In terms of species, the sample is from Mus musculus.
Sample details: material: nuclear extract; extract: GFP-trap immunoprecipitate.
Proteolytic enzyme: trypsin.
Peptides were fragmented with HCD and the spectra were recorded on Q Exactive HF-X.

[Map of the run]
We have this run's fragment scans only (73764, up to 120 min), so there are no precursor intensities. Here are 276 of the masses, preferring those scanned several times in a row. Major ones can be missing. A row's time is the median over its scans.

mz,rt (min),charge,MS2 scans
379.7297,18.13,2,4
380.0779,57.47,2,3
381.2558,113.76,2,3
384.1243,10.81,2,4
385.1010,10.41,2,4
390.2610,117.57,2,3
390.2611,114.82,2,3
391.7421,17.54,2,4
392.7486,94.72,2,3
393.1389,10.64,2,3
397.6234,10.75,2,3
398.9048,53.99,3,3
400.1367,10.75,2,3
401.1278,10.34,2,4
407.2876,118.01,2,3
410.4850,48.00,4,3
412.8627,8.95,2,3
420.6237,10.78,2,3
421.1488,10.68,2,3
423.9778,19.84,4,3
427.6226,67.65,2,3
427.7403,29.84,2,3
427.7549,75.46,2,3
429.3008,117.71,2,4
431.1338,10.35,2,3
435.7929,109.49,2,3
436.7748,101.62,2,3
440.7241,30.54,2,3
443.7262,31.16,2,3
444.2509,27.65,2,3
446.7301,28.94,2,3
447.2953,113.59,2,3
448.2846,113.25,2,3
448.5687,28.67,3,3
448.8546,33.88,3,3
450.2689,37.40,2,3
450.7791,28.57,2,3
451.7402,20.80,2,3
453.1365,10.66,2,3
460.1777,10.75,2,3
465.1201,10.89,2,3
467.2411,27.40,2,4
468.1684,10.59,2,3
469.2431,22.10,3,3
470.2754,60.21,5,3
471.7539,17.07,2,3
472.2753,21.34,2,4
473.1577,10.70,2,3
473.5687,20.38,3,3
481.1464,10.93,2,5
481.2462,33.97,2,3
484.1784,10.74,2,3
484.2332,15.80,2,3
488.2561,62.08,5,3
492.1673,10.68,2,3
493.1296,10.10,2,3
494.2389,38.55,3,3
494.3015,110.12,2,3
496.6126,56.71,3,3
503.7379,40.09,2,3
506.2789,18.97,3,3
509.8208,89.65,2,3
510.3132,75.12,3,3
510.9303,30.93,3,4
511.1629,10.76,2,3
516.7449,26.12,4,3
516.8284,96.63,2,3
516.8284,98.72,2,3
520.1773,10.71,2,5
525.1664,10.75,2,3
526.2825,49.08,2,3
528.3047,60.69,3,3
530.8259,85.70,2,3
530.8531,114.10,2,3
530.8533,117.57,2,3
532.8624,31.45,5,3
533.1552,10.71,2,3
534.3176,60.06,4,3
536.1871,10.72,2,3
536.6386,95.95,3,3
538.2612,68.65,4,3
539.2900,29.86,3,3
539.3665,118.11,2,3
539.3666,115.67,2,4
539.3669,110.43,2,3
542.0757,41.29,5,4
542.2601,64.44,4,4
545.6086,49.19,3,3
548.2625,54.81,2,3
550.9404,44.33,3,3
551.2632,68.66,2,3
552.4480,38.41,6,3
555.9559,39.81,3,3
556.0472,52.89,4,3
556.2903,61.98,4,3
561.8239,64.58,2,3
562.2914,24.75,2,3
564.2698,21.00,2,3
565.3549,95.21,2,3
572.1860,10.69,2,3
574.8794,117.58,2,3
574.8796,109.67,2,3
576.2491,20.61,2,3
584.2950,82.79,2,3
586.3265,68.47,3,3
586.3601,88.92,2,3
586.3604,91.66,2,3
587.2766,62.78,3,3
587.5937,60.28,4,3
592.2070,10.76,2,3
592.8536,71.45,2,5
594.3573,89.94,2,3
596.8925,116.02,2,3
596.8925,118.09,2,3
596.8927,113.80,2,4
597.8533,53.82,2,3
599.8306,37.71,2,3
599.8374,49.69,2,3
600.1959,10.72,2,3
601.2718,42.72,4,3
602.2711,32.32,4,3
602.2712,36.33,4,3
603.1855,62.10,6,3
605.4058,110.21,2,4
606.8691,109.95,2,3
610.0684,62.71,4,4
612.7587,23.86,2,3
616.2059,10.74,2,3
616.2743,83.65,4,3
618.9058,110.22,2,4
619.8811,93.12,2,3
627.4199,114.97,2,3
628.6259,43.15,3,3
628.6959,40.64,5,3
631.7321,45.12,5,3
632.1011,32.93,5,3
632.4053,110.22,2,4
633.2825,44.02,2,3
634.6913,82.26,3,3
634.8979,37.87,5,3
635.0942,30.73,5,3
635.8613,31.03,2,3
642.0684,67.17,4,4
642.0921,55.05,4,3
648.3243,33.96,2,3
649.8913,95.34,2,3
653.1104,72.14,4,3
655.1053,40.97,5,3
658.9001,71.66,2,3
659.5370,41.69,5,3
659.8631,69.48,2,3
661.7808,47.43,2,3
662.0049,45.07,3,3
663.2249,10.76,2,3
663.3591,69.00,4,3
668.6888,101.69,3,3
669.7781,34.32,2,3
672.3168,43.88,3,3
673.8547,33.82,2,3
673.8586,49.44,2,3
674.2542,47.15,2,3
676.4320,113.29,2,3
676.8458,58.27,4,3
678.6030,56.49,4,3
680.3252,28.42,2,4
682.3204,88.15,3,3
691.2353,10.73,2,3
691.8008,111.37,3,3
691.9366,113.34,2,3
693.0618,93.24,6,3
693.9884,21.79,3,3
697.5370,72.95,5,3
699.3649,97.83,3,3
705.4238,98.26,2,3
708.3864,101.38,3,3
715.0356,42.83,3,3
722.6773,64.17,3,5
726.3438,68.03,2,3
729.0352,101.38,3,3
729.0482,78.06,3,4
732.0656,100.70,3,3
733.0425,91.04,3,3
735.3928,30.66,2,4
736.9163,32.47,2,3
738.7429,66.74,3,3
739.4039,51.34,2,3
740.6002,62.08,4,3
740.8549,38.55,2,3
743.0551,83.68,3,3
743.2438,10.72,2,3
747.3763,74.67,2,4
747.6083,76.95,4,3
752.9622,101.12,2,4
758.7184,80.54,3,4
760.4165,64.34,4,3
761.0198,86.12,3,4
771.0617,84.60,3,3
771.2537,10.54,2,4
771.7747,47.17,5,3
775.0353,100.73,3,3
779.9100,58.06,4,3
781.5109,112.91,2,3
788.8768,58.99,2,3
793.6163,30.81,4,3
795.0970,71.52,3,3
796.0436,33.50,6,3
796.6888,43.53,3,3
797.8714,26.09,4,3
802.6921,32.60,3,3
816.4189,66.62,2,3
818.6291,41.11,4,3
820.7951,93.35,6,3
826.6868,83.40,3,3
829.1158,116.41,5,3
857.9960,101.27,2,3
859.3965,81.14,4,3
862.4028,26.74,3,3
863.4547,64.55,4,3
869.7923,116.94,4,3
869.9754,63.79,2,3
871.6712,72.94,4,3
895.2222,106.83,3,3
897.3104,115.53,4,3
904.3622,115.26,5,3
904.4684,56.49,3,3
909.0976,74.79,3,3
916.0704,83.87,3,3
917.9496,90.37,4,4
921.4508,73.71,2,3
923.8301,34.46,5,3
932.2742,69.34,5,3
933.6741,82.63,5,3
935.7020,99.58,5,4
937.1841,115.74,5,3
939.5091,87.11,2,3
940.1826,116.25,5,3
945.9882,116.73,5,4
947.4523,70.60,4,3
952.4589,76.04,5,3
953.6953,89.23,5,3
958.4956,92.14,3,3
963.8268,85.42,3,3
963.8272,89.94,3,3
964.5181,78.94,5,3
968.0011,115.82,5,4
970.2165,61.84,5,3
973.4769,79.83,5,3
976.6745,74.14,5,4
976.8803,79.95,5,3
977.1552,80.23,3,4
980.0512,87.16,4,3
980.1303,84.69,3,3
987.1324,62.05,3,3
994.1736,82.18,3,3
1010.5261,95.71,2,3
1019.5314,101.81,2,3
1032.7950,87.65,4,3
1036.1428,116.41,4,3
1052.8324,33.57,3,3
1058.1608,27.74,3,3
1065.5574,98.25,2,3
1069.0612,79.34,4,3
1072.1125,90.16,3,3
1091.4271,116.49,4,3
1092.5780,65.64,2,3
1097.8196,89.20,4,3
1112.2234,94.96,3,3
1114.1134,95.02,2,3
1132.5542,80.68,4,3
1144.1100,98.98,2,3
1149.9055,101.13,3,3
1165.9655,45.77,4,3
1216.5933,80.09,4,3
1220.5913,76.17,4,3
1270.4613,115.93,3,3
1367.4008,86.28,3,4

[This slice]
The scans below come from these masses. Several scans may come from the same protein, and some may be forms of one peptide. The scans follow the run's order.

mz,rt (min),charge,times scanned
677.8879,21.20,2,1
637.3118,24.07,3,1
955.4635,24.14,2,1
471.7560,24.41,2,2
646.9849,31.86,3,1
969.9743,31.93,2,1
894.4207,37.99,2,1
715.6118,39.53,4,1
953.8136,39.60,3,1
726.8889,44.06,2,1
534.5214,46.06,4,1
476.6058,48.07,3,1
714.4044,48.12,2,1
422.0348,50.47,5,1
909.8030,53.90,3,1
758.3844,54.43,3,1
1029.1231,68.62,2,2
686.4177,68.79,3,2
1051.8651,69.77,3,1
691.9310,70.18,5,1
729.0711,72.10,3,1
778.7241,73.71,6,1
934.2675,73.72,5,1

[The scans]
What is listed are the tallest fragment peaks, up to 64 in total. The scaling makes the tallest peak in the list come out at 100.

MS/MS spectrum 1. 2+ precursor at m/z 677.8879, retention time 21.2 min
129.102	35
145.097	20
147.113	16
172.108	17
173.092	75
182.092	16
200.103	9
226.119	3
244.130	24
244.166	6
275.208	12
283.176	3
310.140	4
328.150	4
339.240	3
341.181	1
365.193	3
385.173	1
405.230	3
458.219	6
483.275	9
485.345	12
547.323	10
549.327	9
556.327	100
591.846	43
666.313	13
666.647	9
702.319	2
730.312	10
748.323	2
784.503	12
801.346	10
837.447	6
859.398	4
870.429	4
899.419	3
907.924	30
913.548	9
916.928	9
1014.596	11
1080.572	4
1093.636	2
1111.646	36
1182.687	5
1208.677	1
Peak identities:
y1: 147.113
y2: 275.208
y4: 485.345
y7: 784.503
y8: 913.548
y9: 1014.596
y10: 1111.646
y10++: 556.327
y11: 1182.687
y11++: 591.846
b2: 173.092
b3: 244.130
b4: 341.181
b9: 870.429
b11: 1080.572
y1-H2O: 129.102
y10-H2O: 1093.636
y10-H2O++: 547.323
b3-H2O: 226.119
a2: 145.097
PTE-H2O internal: 310.140
PTE internal: 328.150
PLK internal: 339.240
PTEG internal: 385.173
First choice: TAAPTEGKNPLKK
Certainty: 99%
Source protein: RNA-binding protein 15 (Rbm15, Q0VBL3)

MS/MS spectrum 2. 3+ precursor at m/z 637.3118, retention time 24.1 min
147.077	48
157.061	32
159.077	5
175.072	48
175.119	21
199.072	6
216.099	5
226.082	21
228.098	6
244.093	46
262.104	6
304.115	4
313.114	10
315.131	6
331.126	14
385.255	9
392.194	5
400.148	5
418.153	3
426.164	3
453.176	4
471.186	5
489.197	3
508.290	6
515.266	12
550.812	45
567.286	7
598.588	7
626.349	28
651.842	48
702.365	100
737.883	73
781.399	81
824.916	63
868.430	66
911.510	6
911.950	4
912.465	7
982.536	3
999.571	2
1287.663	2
Peak identities:
y1: 175.119
y3: 385.255
y9: 999.571
y10++: 550.812
y12++: 651.842
y13++: 702.365
y14++: 737.883
y15++: 781.399
y16++: 824.916
y17++: 868.430
y18++: 911.950
b2: 175.072
b3: 262.104
y8-NH3: 911.510
y9-NH3: 982.536
b2-H2O: 157.061
b3-H2O: 244.093
b4-H2O: 331.126
b5-H2O: 418.153
b6-H2O: 489.197
a2: 147.077
SA internal: 159.077
TSD internal: 304.115
First choice: SSSSSATSDTAASTQRPLR
Certainty: 99%
Source protein: RNA-binding protein 15 (Rbm15, Q0VBL3)

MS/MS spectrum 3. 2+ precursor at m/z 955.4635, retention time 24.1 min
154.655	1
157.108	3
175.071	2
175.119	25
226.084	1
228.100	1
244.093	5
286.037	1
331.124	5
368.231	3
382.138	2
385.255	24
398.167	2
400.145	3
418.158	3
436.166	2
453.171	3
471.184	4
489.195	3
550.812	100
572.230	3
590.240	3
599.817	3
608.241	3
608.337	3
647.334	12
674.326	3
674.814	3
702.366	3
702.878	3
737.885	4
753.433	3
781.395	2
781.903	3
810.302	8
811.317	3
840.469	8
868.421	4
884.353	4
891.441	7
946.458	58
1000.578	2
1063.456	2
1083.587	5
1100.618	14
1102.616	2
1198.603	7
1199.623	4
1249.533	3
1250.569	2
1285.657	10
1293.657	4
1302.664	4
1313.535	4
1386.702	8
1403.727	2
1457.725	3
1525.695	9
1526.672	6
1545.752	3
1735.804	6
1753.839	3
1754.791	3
The same neutral mass as scan 2, at another charge and at about the same time. Recurring here: that scan's b2, y1, y3, y10++, y13++, y14++ and y15++.
Peak identities:
y1: 175.119
y3: 385.255
y10: 1100.618
y10++: 550.812
y11++: 608.337
y12: 1302.664
y13: 1403.727
y13++: 702.366
y14++: 737.885
y15++: 781.395
b2: 175.071
b5: 436.166
b7: 608.241
b9: 810.302
b16: 1525.695
b18: 1735.804
b18++: 868.421
y1-H2O: 157.108
y3-NH3: 368.231
y6-NH3: 753.433
y7-NH3: 840.469
y10-NH3: 1083.587
y11-NH3: 1198.603
y11-NH3++: 599.817
y12-NH3: 1285.657
y13-NH3: 1386.702
y14-NH3: 1457.725
b3-H2O: 244.093
b4-H2O: 331.124
b5-H2O: 418.158
b6-H2O: 489.195
b7-H2O: 590.240
precursor-H2O++: 946.458
y15++ 13C: 781.903
First choice: SSSSSATSDTAASTQRPLR
Certainty: 99%
Source protein: RNA-binding protein 15 (Rbm15, Q0VBL3)

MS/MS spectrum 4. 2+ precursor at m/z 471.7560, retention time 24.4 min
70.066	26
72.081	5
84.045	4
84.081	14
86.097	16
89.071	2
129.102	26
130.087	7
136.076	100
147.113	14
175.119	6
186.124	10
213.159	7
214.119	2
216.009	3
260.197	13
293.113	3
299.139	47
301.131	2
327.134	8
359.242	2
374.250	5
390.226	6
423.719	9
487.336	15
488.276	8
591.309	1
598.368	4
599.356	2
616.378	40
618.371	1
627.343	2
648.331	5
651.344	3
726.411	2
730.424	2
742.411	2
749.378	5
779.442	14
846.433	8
Peak identities:
y1: 147.113
y3: 374.250
y4: 487.336
y5: 616.378
y6: 779.442
y6++: 390.226
b2: 327.134
y1-H2O: 129.102
y1-NH3: 130.087
y5-H2O: 598.368
y5-NH3: 599.356
a2: 299.139
YE internal: 293.113
immonium E-H2O: 84.045
immonium K-NH3: 84.081
immonium L/I: 86.097
immonium Y: 136.076
First choice: YYELARK
Certainty: 99%
Source protein: Transcription factor 7-like 1 (Tcf7l1, Q9Z1J1) (or a close relative)

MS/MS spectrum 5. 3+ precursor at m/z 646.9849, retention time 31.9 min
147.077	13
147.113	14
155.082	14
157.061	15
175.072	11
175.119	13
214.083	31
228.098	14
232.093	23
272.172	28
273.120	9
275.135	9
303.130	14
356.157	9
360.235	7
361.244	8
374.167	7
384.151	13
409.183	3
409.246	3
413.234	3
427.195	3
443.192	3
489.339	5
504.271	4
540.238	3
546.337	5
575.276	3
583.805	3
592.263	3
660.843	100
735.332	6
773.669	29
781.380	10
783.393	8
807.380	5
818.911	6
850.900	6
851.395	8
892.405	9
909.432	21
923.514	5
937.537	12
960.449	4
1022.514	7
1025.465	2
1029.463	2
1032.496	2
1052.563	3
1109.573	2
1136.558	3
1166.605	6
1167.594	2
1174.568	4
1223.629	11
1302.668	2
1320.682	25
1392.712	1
Peak identities:
y1: 147.113
y3: 361.244
y4: 489.339
y8: 937.537
y9: 1052.563
y10: 1109.573
y11: 1166.605
y11++: 583.805
y12: 1223.629
y13: 1320.682
y13++: 660.843
y16++: 783.393
y17++: 818.911
b2: 175.072
b3: 232.093
b4: 303.130
b5: 374.167
y13-H2O: 1302.668
b2-H2O: 157.061
b3-H2O: 214.083
b5-H2O: 356.157
b6-H2O: 443.192
a2: 147.077
a4: 275.135
PG internal: 155.082
PGGGD internal: 384.151
First choice: SSGAASSAPGGGDGVEYKTLK
Certainty: 99%
Source protein: RNA-binding protein 15 (Rbm15, Q0VBL3)
Likely also present: GTNIQENEYVK [z=2] - b3 273.120, y3 409.246, y7 909.432, y8 1022.514, y9 1136.558

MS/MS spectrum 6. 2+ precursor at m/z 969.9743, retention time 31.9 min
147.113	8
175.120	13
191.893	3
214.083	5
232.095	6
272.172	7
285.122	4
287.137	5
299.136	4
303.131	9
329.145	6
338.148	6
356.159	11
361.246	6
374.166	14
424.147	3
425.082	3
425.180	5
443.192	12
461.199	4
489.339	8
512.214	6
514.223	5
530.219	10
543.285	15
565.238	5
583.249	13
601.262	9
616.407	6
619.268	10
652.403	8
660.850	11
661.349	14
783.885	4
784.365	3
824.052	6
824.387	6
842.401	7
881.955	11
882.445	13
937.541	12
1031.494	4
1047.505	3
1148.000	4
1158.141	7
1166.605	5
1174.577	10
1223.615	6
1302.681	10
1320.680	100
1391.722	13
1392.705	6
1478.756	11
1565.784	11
Same neutral mass as scan 5, at another charge and at about the same time. The peaks in common include scan 5's y1, y3, y4, y8, y11, y12, y13 and y13++.
Peak identities:
y1: 147.113
y3: 361.246
y4: 489.339
y5: 652.403
y8: 937.541
y11: 1166.605
y12: 1223.615
y13: 1320.680
y13++: 660.850
y14: 1391.722
y15: 1478.756
y16: 1565.784
b3: 232.095
b4: 303.131
b5: 374.166
b6: 461.199
b8: 619.268
y13-H2O: 1302.681
b3-H2O: 214.083
b4-H2O: 285.122
b5-H2O: 356.159
b6-H2O: 443.192
b7-H2O: 530.219
b8-H2O: 601.262
SGAA internal: 287.137
GDGV internal: 329.145
y13++ 13C: 661.349
First choice: SSGAASSAPGGGDGVEYKTLK
Certainty: 99%
Source protein: RNA-binding protein 15 (Rbm15, Q0VBL3)

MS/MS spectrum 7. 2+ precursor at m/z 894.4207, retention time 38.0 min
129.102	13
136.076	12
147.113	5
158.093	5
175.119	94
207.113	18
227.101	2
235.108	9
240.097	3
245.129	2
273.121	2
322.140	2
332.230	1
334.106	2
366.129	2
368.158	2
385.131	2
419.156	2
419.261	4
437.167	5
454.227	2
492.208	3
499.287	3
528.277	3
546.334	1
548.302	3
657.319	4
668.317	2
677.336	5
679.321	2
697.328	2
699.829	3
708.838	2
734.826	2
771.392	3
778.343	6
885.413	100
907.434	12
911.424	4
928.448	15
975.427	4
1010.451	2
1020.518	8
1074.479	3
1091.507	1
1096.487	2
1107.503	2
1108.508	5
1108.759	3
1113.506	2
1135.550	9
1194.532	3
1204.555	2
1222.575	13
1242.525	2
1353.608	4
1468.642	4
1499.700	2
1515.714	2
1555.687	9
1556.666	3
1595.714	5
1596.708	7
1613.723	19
Peak identities:
y1: 175.119
y5: 697.328
y7: 975.427
y10++: 708.838
b4: 528.277
b5: 657.319
b7: 928.448
b8: 1091.507
b10++: 668.317
b12: 1613.723
y1-NH3: 158.093
y2-NH3: 273.121
y5-H2O: 679.321
y8-H2O: 1113.506
y10-H2O++: 699.829
b7-NH3: 911.424
b8-NH3: 1074.479
b12-H2O: 1595.714
b12-NH3: 1596.708
precursor-H2O++: 885.413
PF internal: 245.129
immonium Y: 136.076
First choice: ELERERDYPFYDR
Certainty: 99%
Source protein: RNA-binding protein 15 (Rbm15, Q0VBL3)

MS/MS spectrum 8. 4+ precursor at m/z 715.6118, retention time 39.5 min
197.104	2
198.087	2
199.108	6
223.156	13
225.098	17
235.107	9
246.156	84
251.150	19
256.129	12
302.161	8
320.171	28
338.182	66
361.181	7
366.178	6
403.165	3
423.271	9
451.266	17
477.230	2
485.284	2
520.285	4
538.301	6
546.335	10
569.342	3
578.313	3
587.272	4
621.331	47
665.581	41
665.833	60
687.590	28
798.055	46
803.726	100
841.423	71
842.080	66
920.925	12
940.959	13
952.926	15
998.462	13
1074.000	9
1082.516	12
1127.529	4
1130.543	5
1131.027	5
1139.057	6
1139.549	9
Peak identities:
y2: 246.156
y3: 361.181
y5: 587.272
y14+++: 578.313
y15+++: 621.331
y22+++: 803.726
y23+++: 841.423
y24++++: 665.581
b3: 338.182
b4: 451.266
b5: 538.301
b11: 998.462
b3-H2O: 320.171
b5-H2O: 520.285
a4: 423.271
SH-CO internal: 197.104
HL-CO internal: 223.156
SH internal: 225.098
HL internal: 251.150
y24++++ 13C: 665.833
First choice: ISHLSGSGSGDERVAFVNFRRPEDAR
Certainty: 90%
Source protein: RNA-binding protein 15 (Rbm15, Q0VBL3)

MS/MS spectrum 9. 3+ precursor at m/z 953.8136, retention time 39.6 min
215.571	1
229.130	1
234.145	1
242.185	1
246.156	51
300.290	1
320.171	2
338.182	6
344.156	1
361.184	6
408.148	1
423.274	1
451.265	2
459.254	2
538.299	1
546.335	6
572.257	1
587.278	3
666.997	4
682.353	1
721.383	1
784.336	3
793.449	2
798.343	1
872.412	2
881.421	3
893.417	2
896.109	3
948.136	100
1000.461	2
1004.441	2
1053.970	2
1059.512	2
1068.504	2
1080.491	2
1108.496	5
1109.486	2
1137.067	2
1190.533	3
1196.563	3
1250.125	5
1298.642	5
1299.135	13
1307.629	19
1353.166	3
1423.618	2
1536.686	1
The same neutral mass as scan 8, at another charge and at about the same time. Recurring here: scan 8's b3, b4, b5, y2, y3 and y5.
Peak identities:
y2: 246.156
y3: 361.184
y5: 587.278
b3: 338.182
b4: 451.265
b5: 538.299
b7: 682.353
b21++: 1137.067
b23++: 1250.125
b24++: 1307.629
y2-NH3: 229.130
y3-NH3: 344.156
y22-NH3++: 1196.563
b3-H2O: 320.171
b12-H2O: 1109.486
b24-H2O++: 1298.642
b24-NH3++: 1299.135
a4: 423.274
precursor-NH3+++: 948.136
First choice: ISHLSGSGSGDERVAFVNFRRPEDAR
Certainty: 90%
Source protein: RNA-binding protein 15 (Rbm15, Q0VBL3)

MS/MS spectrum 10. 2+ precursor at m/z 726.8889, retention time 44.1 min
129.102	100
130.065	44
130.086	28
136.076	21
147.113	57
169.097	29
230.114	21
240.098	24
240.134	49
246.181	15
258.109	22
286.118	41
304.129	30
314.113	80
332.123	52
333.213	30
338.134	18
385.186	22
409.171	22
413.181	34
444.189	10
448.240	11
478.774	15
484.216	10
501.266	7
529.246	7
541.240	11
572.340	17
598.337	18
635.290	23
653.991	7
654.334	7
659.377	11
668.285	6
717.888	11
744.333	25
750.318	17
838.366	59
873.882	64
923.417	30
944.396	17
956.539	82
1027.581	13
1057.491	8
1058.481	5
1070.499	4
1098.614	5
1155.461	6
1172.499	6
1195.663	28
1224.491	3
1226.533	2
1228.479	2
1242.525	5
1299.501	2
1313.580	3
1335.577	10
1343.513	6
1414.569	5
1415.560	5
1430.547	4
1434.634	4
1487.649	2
Peak identities:
y1: 147.113
y6: 572.340
y7: 659.377
y10: 956.539
y10++: 478.774
y11: 1027.581
y12: 1098.614
y13: 1195.663
y13++: 598.337
b2: 258.109
y1-H2O: 129.102
y1-NH3: 130.086
b2-H2O: 240.098
b3-NH3: 338.134
b4-NH3: 409.171
a2: 230.114
precursor-H2O++: 717.888
PAA internal: 240.134
First choice: QEPAAPSLSPAVSAK
Certainty: 99%
Source protein: Transcription factor 7-like 1 (Tcf7l1, Q9Z1J1)
Likely also present: SEKGVIQVYDLGHDGQGMSR [z=3] - b5 501.266, y6 635.290, y7 750.318, y9 944.396, y12 1335.577, y13 1434.634

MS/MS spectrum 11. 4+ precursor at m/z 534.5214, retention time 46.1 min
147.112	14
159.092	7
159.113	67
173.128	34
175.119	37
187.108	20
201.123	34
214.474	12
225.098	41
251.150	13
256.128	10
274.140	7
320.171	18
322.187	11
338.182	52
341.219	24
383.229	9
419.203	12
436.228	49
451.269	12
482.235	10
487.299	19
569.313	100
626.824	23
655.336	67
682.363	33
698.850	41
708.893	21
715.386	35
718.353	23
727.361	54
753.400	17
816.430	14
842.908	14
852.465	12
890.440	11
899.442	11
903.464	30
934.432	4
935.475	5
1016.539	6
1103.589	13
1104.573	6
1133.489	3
Compared with scan 9, the neutral mass is about 724.36 Da lighter. Shared peaks include that scan's b3, b4 and b7.
Peak identities:
y1: 175.119
y2: 322.187
y3: 436.228
y6: 753.400
y7: 852.465
y9++: 569.313
y10++: 626.824
y11++: 655.336
y12++: 698.850
y16++: 842.908
y17++: 899.442
b2: 201.123
b3: 338.182
b4: 451.269
b7: 682.363
b15++: 727.361
y3-NH3: 419.203
y17-H2O++: 890.440
b3-H2O: 320.171
b15-H2O++: 718.353
a2: 173.128
SH internal: 225.098
HL internal: 251.150
First choice: ISHLSGSGSGDERVAFVNFR
Certainty: 99%
Source protein: RNA-binding protein 15 (Rbm15, Q0VBL3)

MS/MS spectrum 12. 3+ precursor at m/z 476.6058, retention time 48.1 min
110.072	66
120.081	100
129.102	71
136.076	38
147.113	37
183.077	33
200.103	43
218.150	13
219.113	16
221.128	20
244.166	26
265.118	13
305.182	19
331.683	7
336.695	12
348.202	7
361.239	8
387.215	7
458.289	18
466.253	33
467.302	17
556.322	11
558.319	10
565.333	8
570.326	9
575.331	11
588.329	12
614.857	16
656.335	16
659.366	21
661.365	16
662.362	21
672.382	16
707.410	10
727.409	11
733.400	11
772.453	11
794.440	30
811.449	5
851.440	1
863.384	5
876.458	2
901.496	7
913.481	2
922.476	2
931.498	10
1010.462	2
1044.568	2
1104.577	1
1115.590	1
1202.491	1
Peak identities:
y1: 147.113
y2: 218.150
y3: 305.182
y5: 565.333
y7: 707.410
y8: 794.440
y9: 931.498
y9++: 466.253
y11++: 558.319
y12++: 614.857
b2: 200.103
y1-H2O: 129.102
y9-H2O: 913.481
b2-NH3: 183.077
AF internal: 219.113
immonium H: 110.072
immonium F: 120.081
First choice: AQLALHSAAFLSAK
Certainty: 99%
Source protein: Transcription factor 7-like 1 (Tcf7l1, Q9Z1J1)

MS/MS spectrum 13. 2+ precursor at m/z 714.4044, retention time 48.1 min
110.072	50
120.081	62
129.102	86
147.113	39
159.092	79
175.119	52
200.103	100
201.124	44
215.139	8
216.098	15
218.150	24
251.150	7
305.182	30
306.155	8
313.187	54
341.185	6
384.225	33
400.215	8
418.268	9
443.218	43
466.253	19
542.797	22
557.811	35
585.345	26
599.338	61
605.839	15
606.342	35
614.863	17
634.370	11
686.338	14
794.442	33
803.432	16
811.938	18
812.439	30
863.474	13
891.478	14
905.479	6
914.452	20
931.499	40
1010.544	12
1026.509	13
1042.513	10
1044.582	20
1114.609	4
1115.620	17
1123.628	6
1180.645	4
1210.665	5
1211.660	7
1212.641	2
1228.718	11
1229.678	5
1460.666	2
The same neutral mass as scan 12, at another charge and at about the same time. Shared peaks include scan 12's b2, y1, y2, y3, y8, y9, y9++ and y12++.
Peak identities:
y1: 147.113
y2: 218.150
y3: 305.182
y4: 418.268
y8: 794.442
y9: 931.499
y9++: 466.253
y10: 1044.582
y11: 1115.620
y12: 1228.718
y12++: 614.863
b2: 200.103
b3: 313.187
b4: 384.225
b6: 634.370
b9: 863.474
b10: 1010.544
b11: 1123.628
b12: 1210.665
b12++: 605.839
y1-H2O: 129.102
y2-NH3: 201.124
y12-NH3++: 606.342
LH internal: 251.150
immonium H: 110.072
immonium F: 120.081
b12 13C: 1211.660
First choice: AQLALHSAAFLSAK
Certainty: 99%
Source protein: Transcription factor 7-like 1 (Tcf7l1, Q9Z1J1)

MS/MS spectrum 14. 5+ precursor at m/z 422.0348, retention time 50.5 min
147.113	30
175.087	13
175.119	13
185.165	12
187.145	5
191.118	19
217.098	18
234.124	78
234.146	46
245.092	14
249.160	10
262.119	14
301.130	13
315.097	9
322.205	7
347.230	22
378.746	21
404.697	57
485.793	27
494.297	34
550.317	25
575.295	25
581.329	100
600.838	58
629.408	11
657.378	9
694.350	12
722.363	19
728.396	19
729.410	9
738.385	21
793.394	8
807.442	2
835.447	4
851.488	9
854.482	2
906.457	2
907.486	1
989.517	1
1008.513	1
Peak identities:
y1: 175.119
y5++: 322.205
y6++: 378.746
y8++: 485.793
y9++: 550.317
y10++: 600.838
y11++: 657.378
b7: 793.394
y7-NH3: 854.482
b9-H2O: 989.517
a2: 191.118
First choice: AFDRFGVITEVDIKRPSR
Certainty: 90%
Source protein: RNA-binding protein 15 (Rbm15, Q0VBL3)
Likely also present: NFSFLSK [z=2] - y1 147.113, y2 234.146, b2 262.119, y3 347.230, y4 494.297, y5 581.329, y6 728.396

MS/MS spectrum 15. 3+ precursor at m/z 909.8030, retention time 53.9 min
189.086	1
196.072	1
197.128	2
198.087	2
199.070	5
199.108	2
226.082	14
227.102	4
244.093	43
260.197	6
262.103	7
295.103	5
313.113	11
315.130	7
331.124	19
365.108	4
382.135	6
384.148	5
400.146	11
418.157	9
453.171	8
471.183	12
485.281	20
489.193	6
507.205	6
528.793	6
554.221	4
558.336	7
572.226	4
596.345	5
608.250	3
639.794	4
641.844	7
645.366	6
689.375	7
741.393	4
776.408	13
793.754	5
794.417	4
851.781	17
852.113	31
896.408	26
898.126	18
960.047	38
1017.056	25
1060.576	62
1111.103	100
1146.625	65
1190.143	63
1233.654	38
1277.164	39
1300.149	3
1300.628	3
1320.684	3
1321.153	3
Against scan 2, the neutral mass is about 817.47 Da heavier. Recurring here: that scan's b3. Moved by the same mass, divided by the ion's charge: that scan's y12++ to 1060.576 (y19++ here), y13++ to 1111.103 (y20++ here), y14++ to 1146.625 (y21++ here), y15++ to 1190.143 (y22++ here), y16++ to 1233.654 (y23++ here).
Peak identities:
y2: 260.197
y18++: 1017.056
y19++: 1060.576
y20++: 1111.103
y21++: 1146.625
y22++: 1190.143
y23++: 1233.654
y24++: 1277.164
y24+++: 851.781
y25++: 1320.684
b3: 262.103
b6: 507.205
b7: 608.250
b3-H2O: 244.093
b4-H2O: 331.124
b5-H2O: 418.157
b6-H2O: 489.193
TS internal: 189.086
y24+++ 13C: 852.113
First choice: SSSSSATSDTAASTQRPLRNLVSYLK
Certainty: 90%
Source protein: RNA-binding protein 15 (Rbm15, Q0VBL3)

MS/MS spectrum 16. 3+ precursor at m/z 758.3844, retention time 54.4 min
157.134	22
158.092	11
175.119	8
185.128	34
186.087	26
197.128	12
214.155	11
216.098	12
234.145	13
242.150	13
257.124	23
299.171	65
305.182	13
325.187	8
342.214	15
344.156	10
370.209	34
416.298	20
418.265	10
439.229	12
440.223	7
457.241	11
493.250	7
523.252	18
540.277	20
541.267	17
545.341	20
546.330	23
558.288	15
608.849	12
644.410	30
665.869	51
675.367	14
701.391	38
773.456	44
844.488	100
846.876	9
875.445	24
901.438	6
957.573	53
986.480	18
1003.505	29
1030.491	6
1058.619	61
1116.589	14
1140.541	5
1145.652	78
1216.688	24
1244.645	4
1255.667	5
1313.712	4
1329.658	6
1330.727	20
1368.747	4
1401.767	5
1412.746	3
Peak identities:
y2: 234.145
y3: 305.182
y4: 418.265
y6: 546.330
y7: 675.367
y9: 875.445
y10: 1003.505
y11: 1116.589
y12: 1244.645
b2: 242.150
b4: 457.241
b5: 558.288
b8: 901.438
y10-NH3: 986.480
y10-H2O++: 493.250
b4-H2O: 439.229
b5-H2O: 540.277
b5-NH3: 541.267
a2: 214.155
QSQ internal: 344.156
QQI internal: 370.209
First choice: QLSQTQSQQQIQEAEGALASK
Certainty: 99%
Source protein: Transcription factor 7-like 1 (Tcf7l1, Q9Z1J1)

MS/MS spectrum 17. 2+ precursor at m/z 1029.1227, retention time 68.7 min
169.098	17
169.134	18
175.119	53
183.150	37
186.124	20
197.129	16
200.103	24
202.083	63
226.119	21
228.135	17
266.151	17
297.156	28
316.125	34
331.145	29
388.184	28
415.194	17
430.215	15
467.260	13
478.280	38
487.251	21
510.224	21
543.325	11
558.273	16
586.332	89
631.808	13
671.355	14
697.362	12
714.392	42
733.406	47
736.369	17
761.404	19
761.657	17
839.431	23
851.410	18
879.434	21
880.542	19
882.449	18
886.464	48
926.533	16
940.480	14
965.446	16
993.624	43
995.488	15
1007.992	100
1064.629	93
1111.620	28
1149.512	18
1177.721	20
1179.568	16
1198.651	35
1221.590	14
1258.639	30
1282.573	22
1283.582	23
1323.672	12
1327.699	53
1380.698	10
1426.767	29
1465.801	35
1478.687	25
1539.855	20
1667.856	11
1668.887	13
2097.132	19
Peak identities:
y1: 175.119
y10: 1064.629
y11: 1177.721
b8: 880.542
b9: 993.624
First choice: LQQLALGRLPPPPPPPLPR
Certainty: 60%
Source protein: RNA-binding protein 15 (Rbm15, Q0VBL3), if the peptide is right

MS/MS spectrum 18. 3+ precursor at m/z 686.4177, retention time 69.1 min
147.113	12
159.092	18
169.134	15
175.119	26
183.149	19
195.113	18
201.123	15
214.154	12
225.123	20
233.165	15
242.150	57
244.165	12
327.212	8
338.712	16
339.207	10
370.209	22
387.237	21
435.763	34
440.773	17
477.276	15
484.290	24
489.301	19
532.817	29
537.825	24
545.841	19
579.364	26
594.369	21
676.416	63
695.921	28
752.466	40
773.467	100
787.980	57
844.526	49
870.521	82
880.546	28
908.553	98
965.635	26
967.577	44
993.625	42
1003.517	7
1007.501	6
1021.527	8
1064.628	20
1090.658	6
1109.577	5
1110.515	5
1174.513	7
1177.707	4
Peak identities:
y1: 175.119
y5: 579.364
y6: 676.416
y6++: 338.712
y7: 773.467
y7++: 387.237
y8: 870.521
y8++: 435.763
y9: 967.577
y9++: 484.290
y10: 1064.628
y10++: 532.817
y11: 1177.707
y13++: 695.921
y14++: 752.466
y15++: 787.980
y16++: 844.526
y17++: 908.553
b2: 242.150
b3: 370.209
b8: 880.546
b8++: 440.773
b9: 993.625
b10++: 545.841
b11++: 594.369
b2-NH3: 225.123
a2: 214.154
PP internal: 195.113
LGR internal: 327.212
First choice: LQQLALGRLPPPPPPPLPR
Certainty: 99%
Source protein: RNA-binding protein 15 (Rbm15, Q0VBL3)

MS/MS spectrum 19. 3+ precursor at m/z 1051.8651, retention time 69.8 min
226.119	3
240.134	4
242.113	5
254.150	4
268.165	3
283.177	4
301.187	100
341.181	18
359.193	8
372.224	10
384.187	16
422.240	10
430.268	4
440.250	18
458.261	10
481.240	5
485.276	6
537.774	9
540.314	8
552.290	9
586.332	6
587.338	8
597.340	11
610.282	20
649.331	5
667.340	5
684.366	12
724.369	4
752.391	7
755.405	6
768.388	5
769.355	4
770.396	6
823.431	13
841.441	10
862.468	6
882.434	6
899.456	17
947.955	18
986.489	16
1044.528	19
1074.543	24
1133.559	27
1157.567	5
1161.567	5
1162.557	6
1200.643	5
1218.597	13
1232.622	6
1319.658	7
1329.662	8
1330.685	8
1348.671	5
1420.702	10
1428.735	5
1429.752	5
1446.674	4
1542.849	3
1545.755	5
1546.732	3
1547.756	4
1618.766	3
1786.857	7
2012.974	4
Peak identities:
y3: 301.187
y4: 372.224
y6: 540.314
y7: 597.340
y8: 684.366
y9: 755.405
y11: 899.456
y12: 986.489
y13: 1133.559
y14: 1232.622
y15: 1319.658
y16: 1420.702
y31++: 1348.671
b4: 359.193
b5: 458.261
b10: 841.441
b18: 1547.756
y3-H2O: 283.177
y8-NH3: 667.340
y11-NH3: 882.434
b3-H2O: 254.150
b4-H2O: 341.181
b5-H2O: 440.250
b9-H2O: 752.391
b10-H2O: 823.431
a5: 430.268
GPA internal: 226.119
AAP internal: 240.134
PGS internal: 242.113
PGSAA internal: 384.187
PGSAAP internal: 481.240
First choice: VTASVPGSAAPEPPGTGASVTSVFSGSASGPAAPGK
Certainty: 90%
Source protein: Transcription initiation factor TFIID subunit 5 (Taf5, Q8C092)

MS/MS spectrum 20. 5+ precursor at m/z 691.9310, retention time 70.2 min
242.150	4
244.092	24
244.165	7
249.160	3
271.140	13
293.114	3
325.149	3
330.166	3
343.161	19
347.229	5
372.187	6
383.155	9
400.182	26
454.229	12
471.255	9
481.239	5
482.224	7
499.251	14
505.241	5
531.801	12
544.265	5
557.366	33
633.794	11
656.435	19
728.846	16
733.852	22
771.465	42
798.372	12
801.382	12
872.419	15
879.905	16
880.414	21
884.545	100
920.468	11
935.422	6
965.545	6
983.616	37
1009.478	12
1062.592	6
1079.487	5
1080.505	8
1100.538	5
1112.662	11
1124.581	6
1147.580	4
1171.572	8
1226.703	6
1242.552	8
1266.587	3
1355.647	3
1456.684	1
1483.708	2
Peak identities:
y4: 544.265
y6: 801.382
y7: 872.419
y8: 1009.478
y8++: 505.241
y11: 1266.587
y11++: 633.794
y13++: 733.852
y14++: 798.372
y15++: 879.905
b3: 330.166
b12: 1456.684
b12++: 728.846
y16-NH3++: 935.422
y15++ 13C: 880.414
First choice: TIDYRKGDSWAYIQYESLDAAHAAWTHMR
Certainty: 90%
Source protein: RNA-binding protein 15 (Rbm15, Q0VBL3)
Likely also present: GVNEVLDVPLTVK [z=2] - b3 271.140, y3 347.229, b4 400.182, b5 499.251, y5 557.366, y6 656.435, y7 771.465, y8 884.545, y9 983.616, y10 1112.662, y11 1226.703

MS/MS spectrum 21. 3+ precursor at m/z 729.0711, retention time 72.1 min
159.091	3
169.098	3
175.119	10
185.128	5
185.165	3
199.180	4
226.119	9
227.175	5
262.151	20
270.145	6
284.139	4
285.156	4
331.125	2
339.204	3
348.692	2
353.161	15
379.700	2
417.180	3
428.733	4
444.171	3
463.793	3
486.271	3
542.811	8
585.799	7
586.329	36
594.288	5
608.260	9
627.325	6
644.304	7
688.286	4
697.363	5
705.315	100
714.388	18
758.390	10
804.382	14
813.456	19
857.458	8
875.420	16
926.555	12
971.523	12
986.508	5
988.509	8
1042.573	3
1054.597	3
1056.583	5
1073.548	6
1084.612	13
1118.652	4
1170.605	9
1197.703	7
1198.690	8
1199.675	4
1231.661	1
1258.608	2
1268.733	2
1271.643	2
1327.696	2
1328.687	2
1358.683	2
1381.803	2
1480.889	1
Peak identities:
y1: 175.119
y2: 262.151
y6: 608.260
y7: 705.315
y7++: 353.161
y8: 804.382
y9: 875.420
y10: 988.509
b10: 971.523
b10++: 486.271
b11: 1084.612
b11++: 542.811
b12: 1197.703
b14: 1381.803
b15: 1480.889
y7-NH3: 688.286
AI internal: 185.128
IL-CO internal: 199.180
AGP internal: 226.119
IL internal: 227.175
PGSSD internal: 444.171
First choice: IKVAGPNGYAILLAVPGSSDSR
Certainty: 90%
Source protein: RNA-binding protein 15 (Rbm15, Q0VBL3)

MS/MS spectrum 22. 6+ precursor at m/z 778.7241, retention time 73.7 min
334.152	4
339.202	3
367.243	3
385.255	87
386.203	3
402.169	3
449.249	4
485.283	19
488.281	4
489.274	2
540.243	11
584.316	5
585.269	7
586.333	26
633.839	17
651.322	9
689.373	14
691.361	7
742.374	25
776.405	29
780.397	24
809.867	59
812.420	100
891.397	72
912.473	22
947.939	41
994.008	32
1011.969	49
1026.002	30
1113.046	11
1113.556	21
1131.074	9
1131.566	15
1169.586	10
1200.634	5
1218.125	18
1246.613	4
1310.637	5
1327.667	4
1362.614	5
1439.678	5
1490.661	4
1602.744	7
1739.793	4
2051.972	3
Peak identities:
y3: 385.255
y11++: 633.839
y16++: 912.473
y17++: 994.008
y19+++: 742.374
y21++: 1218.125
y21+++: 812.420
b11: 1362.614
b12: 1490.661
b13++: 809.867
b13+++: 540.243
b14++: 891.397
b15++: 947.939
b16++: 1011.969
y3-H2O: 367.243
LQP internal: 339.202
PLTH internal: 449.249
First choice: VDFADTEHRYQQQYLQPLPLTHYELVTDTFGHRAPDPLR
Certainty: 90%
Source protein: RNA-binding protein 15 (Rbm15, Q0VBL3)

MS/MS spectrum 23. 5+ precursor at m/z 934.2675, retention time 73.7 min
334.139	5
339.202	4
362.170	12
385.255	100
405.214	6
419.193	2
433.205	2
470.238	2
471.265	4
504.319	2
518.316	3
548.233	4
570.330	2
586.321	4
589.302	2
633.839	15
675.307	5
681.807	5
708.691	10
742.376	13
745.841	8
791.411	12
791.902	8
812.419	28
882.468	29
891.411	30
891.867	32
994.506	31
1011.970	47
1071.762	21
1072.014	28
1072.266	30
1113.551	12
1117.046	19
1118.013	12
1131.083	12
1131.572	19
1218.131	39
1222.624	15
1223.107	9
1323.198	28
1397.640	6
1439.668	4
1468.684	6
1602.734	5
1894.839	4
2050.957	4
Same neutral mass as scan 22, at another charge and at about the same time. The peaks in common include scan 22's b14++, b16++, y3, y11++, y19+++, y21++ and y21+++.
Peak identities:
y3: 385.255
y11++: 633.839
y14++: 791.411
y18+++: 708.691
y19+++: 742.376
y21++: 1218.131
y21+++: 812.419
y23++: 1323.198
y23+++: 882.468
b3: 362.170
b4: 433.205
b5: 548.233
b11++: 681.807
b12++: 745.841
b14++: 891.411
b16++: 1011.970
b18++: 1117.046
a4: 405.214
DFA internal: 334.139
LQP internal: 339.202
First choice: VDFADTEHRYQQQYLQPLPLTHYELVTDTFGHRAPDPLR
Certainty: 90%
Source protein: RNA-binding protein 15 (Rbm15, Q0VBL3)

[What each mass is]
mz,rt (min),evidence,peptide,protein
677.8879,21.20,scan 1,TAAPTEGKNPLKK,Rbm15
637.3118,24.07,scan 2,SSSSSATSDTAASTQRPLR,Rbm15
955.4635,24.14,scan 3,SSSSSATSDTAASTQRPLR,Rbm15
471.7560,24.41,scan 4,YYELARK,Tcf7l1 (or a close relative)
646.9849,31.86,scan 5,SSGAASSAPGGGDGVEYKTLK,Rbm15
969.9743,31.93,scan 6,SSGAASSAPGGGDGVEYKTLK,Rbm15
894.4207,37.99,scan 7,ELERERDYPFYDR,Rbm15
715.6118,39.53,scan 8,ISHLSGSGSGDERVAFVNFRRPEDAR,Rbm15
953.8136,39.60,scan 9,ISHLSGSGSGDERVAFVNFRRPEDAR,Rbm15
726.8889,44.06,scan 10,QEPAAPSLSPAVSAK,Tcf7l1
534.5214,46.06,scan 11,ISHLSGSGSGDERVAFVNFR,Rbm15
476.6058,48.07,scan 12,AQLALHSAAFLSAK,Tcf7l1
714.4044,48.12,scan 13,AQLALHSAAFLSAK,Tcf7l1
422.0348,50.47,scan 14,AFDRFGVITEVDIKRPSR,Rbm15
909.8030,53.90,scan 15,SSSSSATSDTAASTQRPLRNLVSYLK,Rbm15
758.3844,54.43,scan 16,QLSQTQSQQQIQEAEGALASK,Tcf7l1
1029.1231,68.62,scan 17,LQQLALGRLPPPPPPPLPR (uncertain),"Rbm15, if the peptide is right"
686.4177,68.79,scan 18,LQQLALGRLPPPPPPPLPR,Rbm15
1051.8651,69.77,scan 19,VTASVPGSAAPEPPGTGASVTSVFSGSASGPAAPGK,Taf5
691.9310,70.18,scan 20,TIDYRKGDSWAYIQYESLDAAHAAWTHMR,Rbm15
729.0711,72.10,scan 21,IKVAGPNGYAILLAVPGSSDSR,Rbm15
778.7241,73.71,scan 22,VDFADTEHRYQQQYLQPLPLTHYELVTDTFGHRAPDPLR,Rbm15
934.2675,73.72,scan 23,VDFADTEHRYQQQYLQPLPLTHYELVTDTFGHRAPDPLR,Rbm15

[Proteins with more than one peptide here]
- Scans 1, 2, 3, 5, 6, 7, 8, 9, 11, 14, 15, 18, 20, 21, 22 and 23: 12 peptides of RNA-binding protein 15 (Rbm15, Q0VBL3). These scans cover residues 152-172, 203-228, 306-337, 392-409, 482-510, 523-561, 734-746 and 850-897 of its 962 residues. Scan 17 may belong here too.
- Scans 4, 10, 12, 13 and 16: 4 peptides of Transcription factor 7-like 1 (Tcf7l1, Q9Z1J1). These scans cover residues 313-327, 391-397, 426-446 and 509-522 of its 584 residues. 1 of the peptides could also come from a close relative.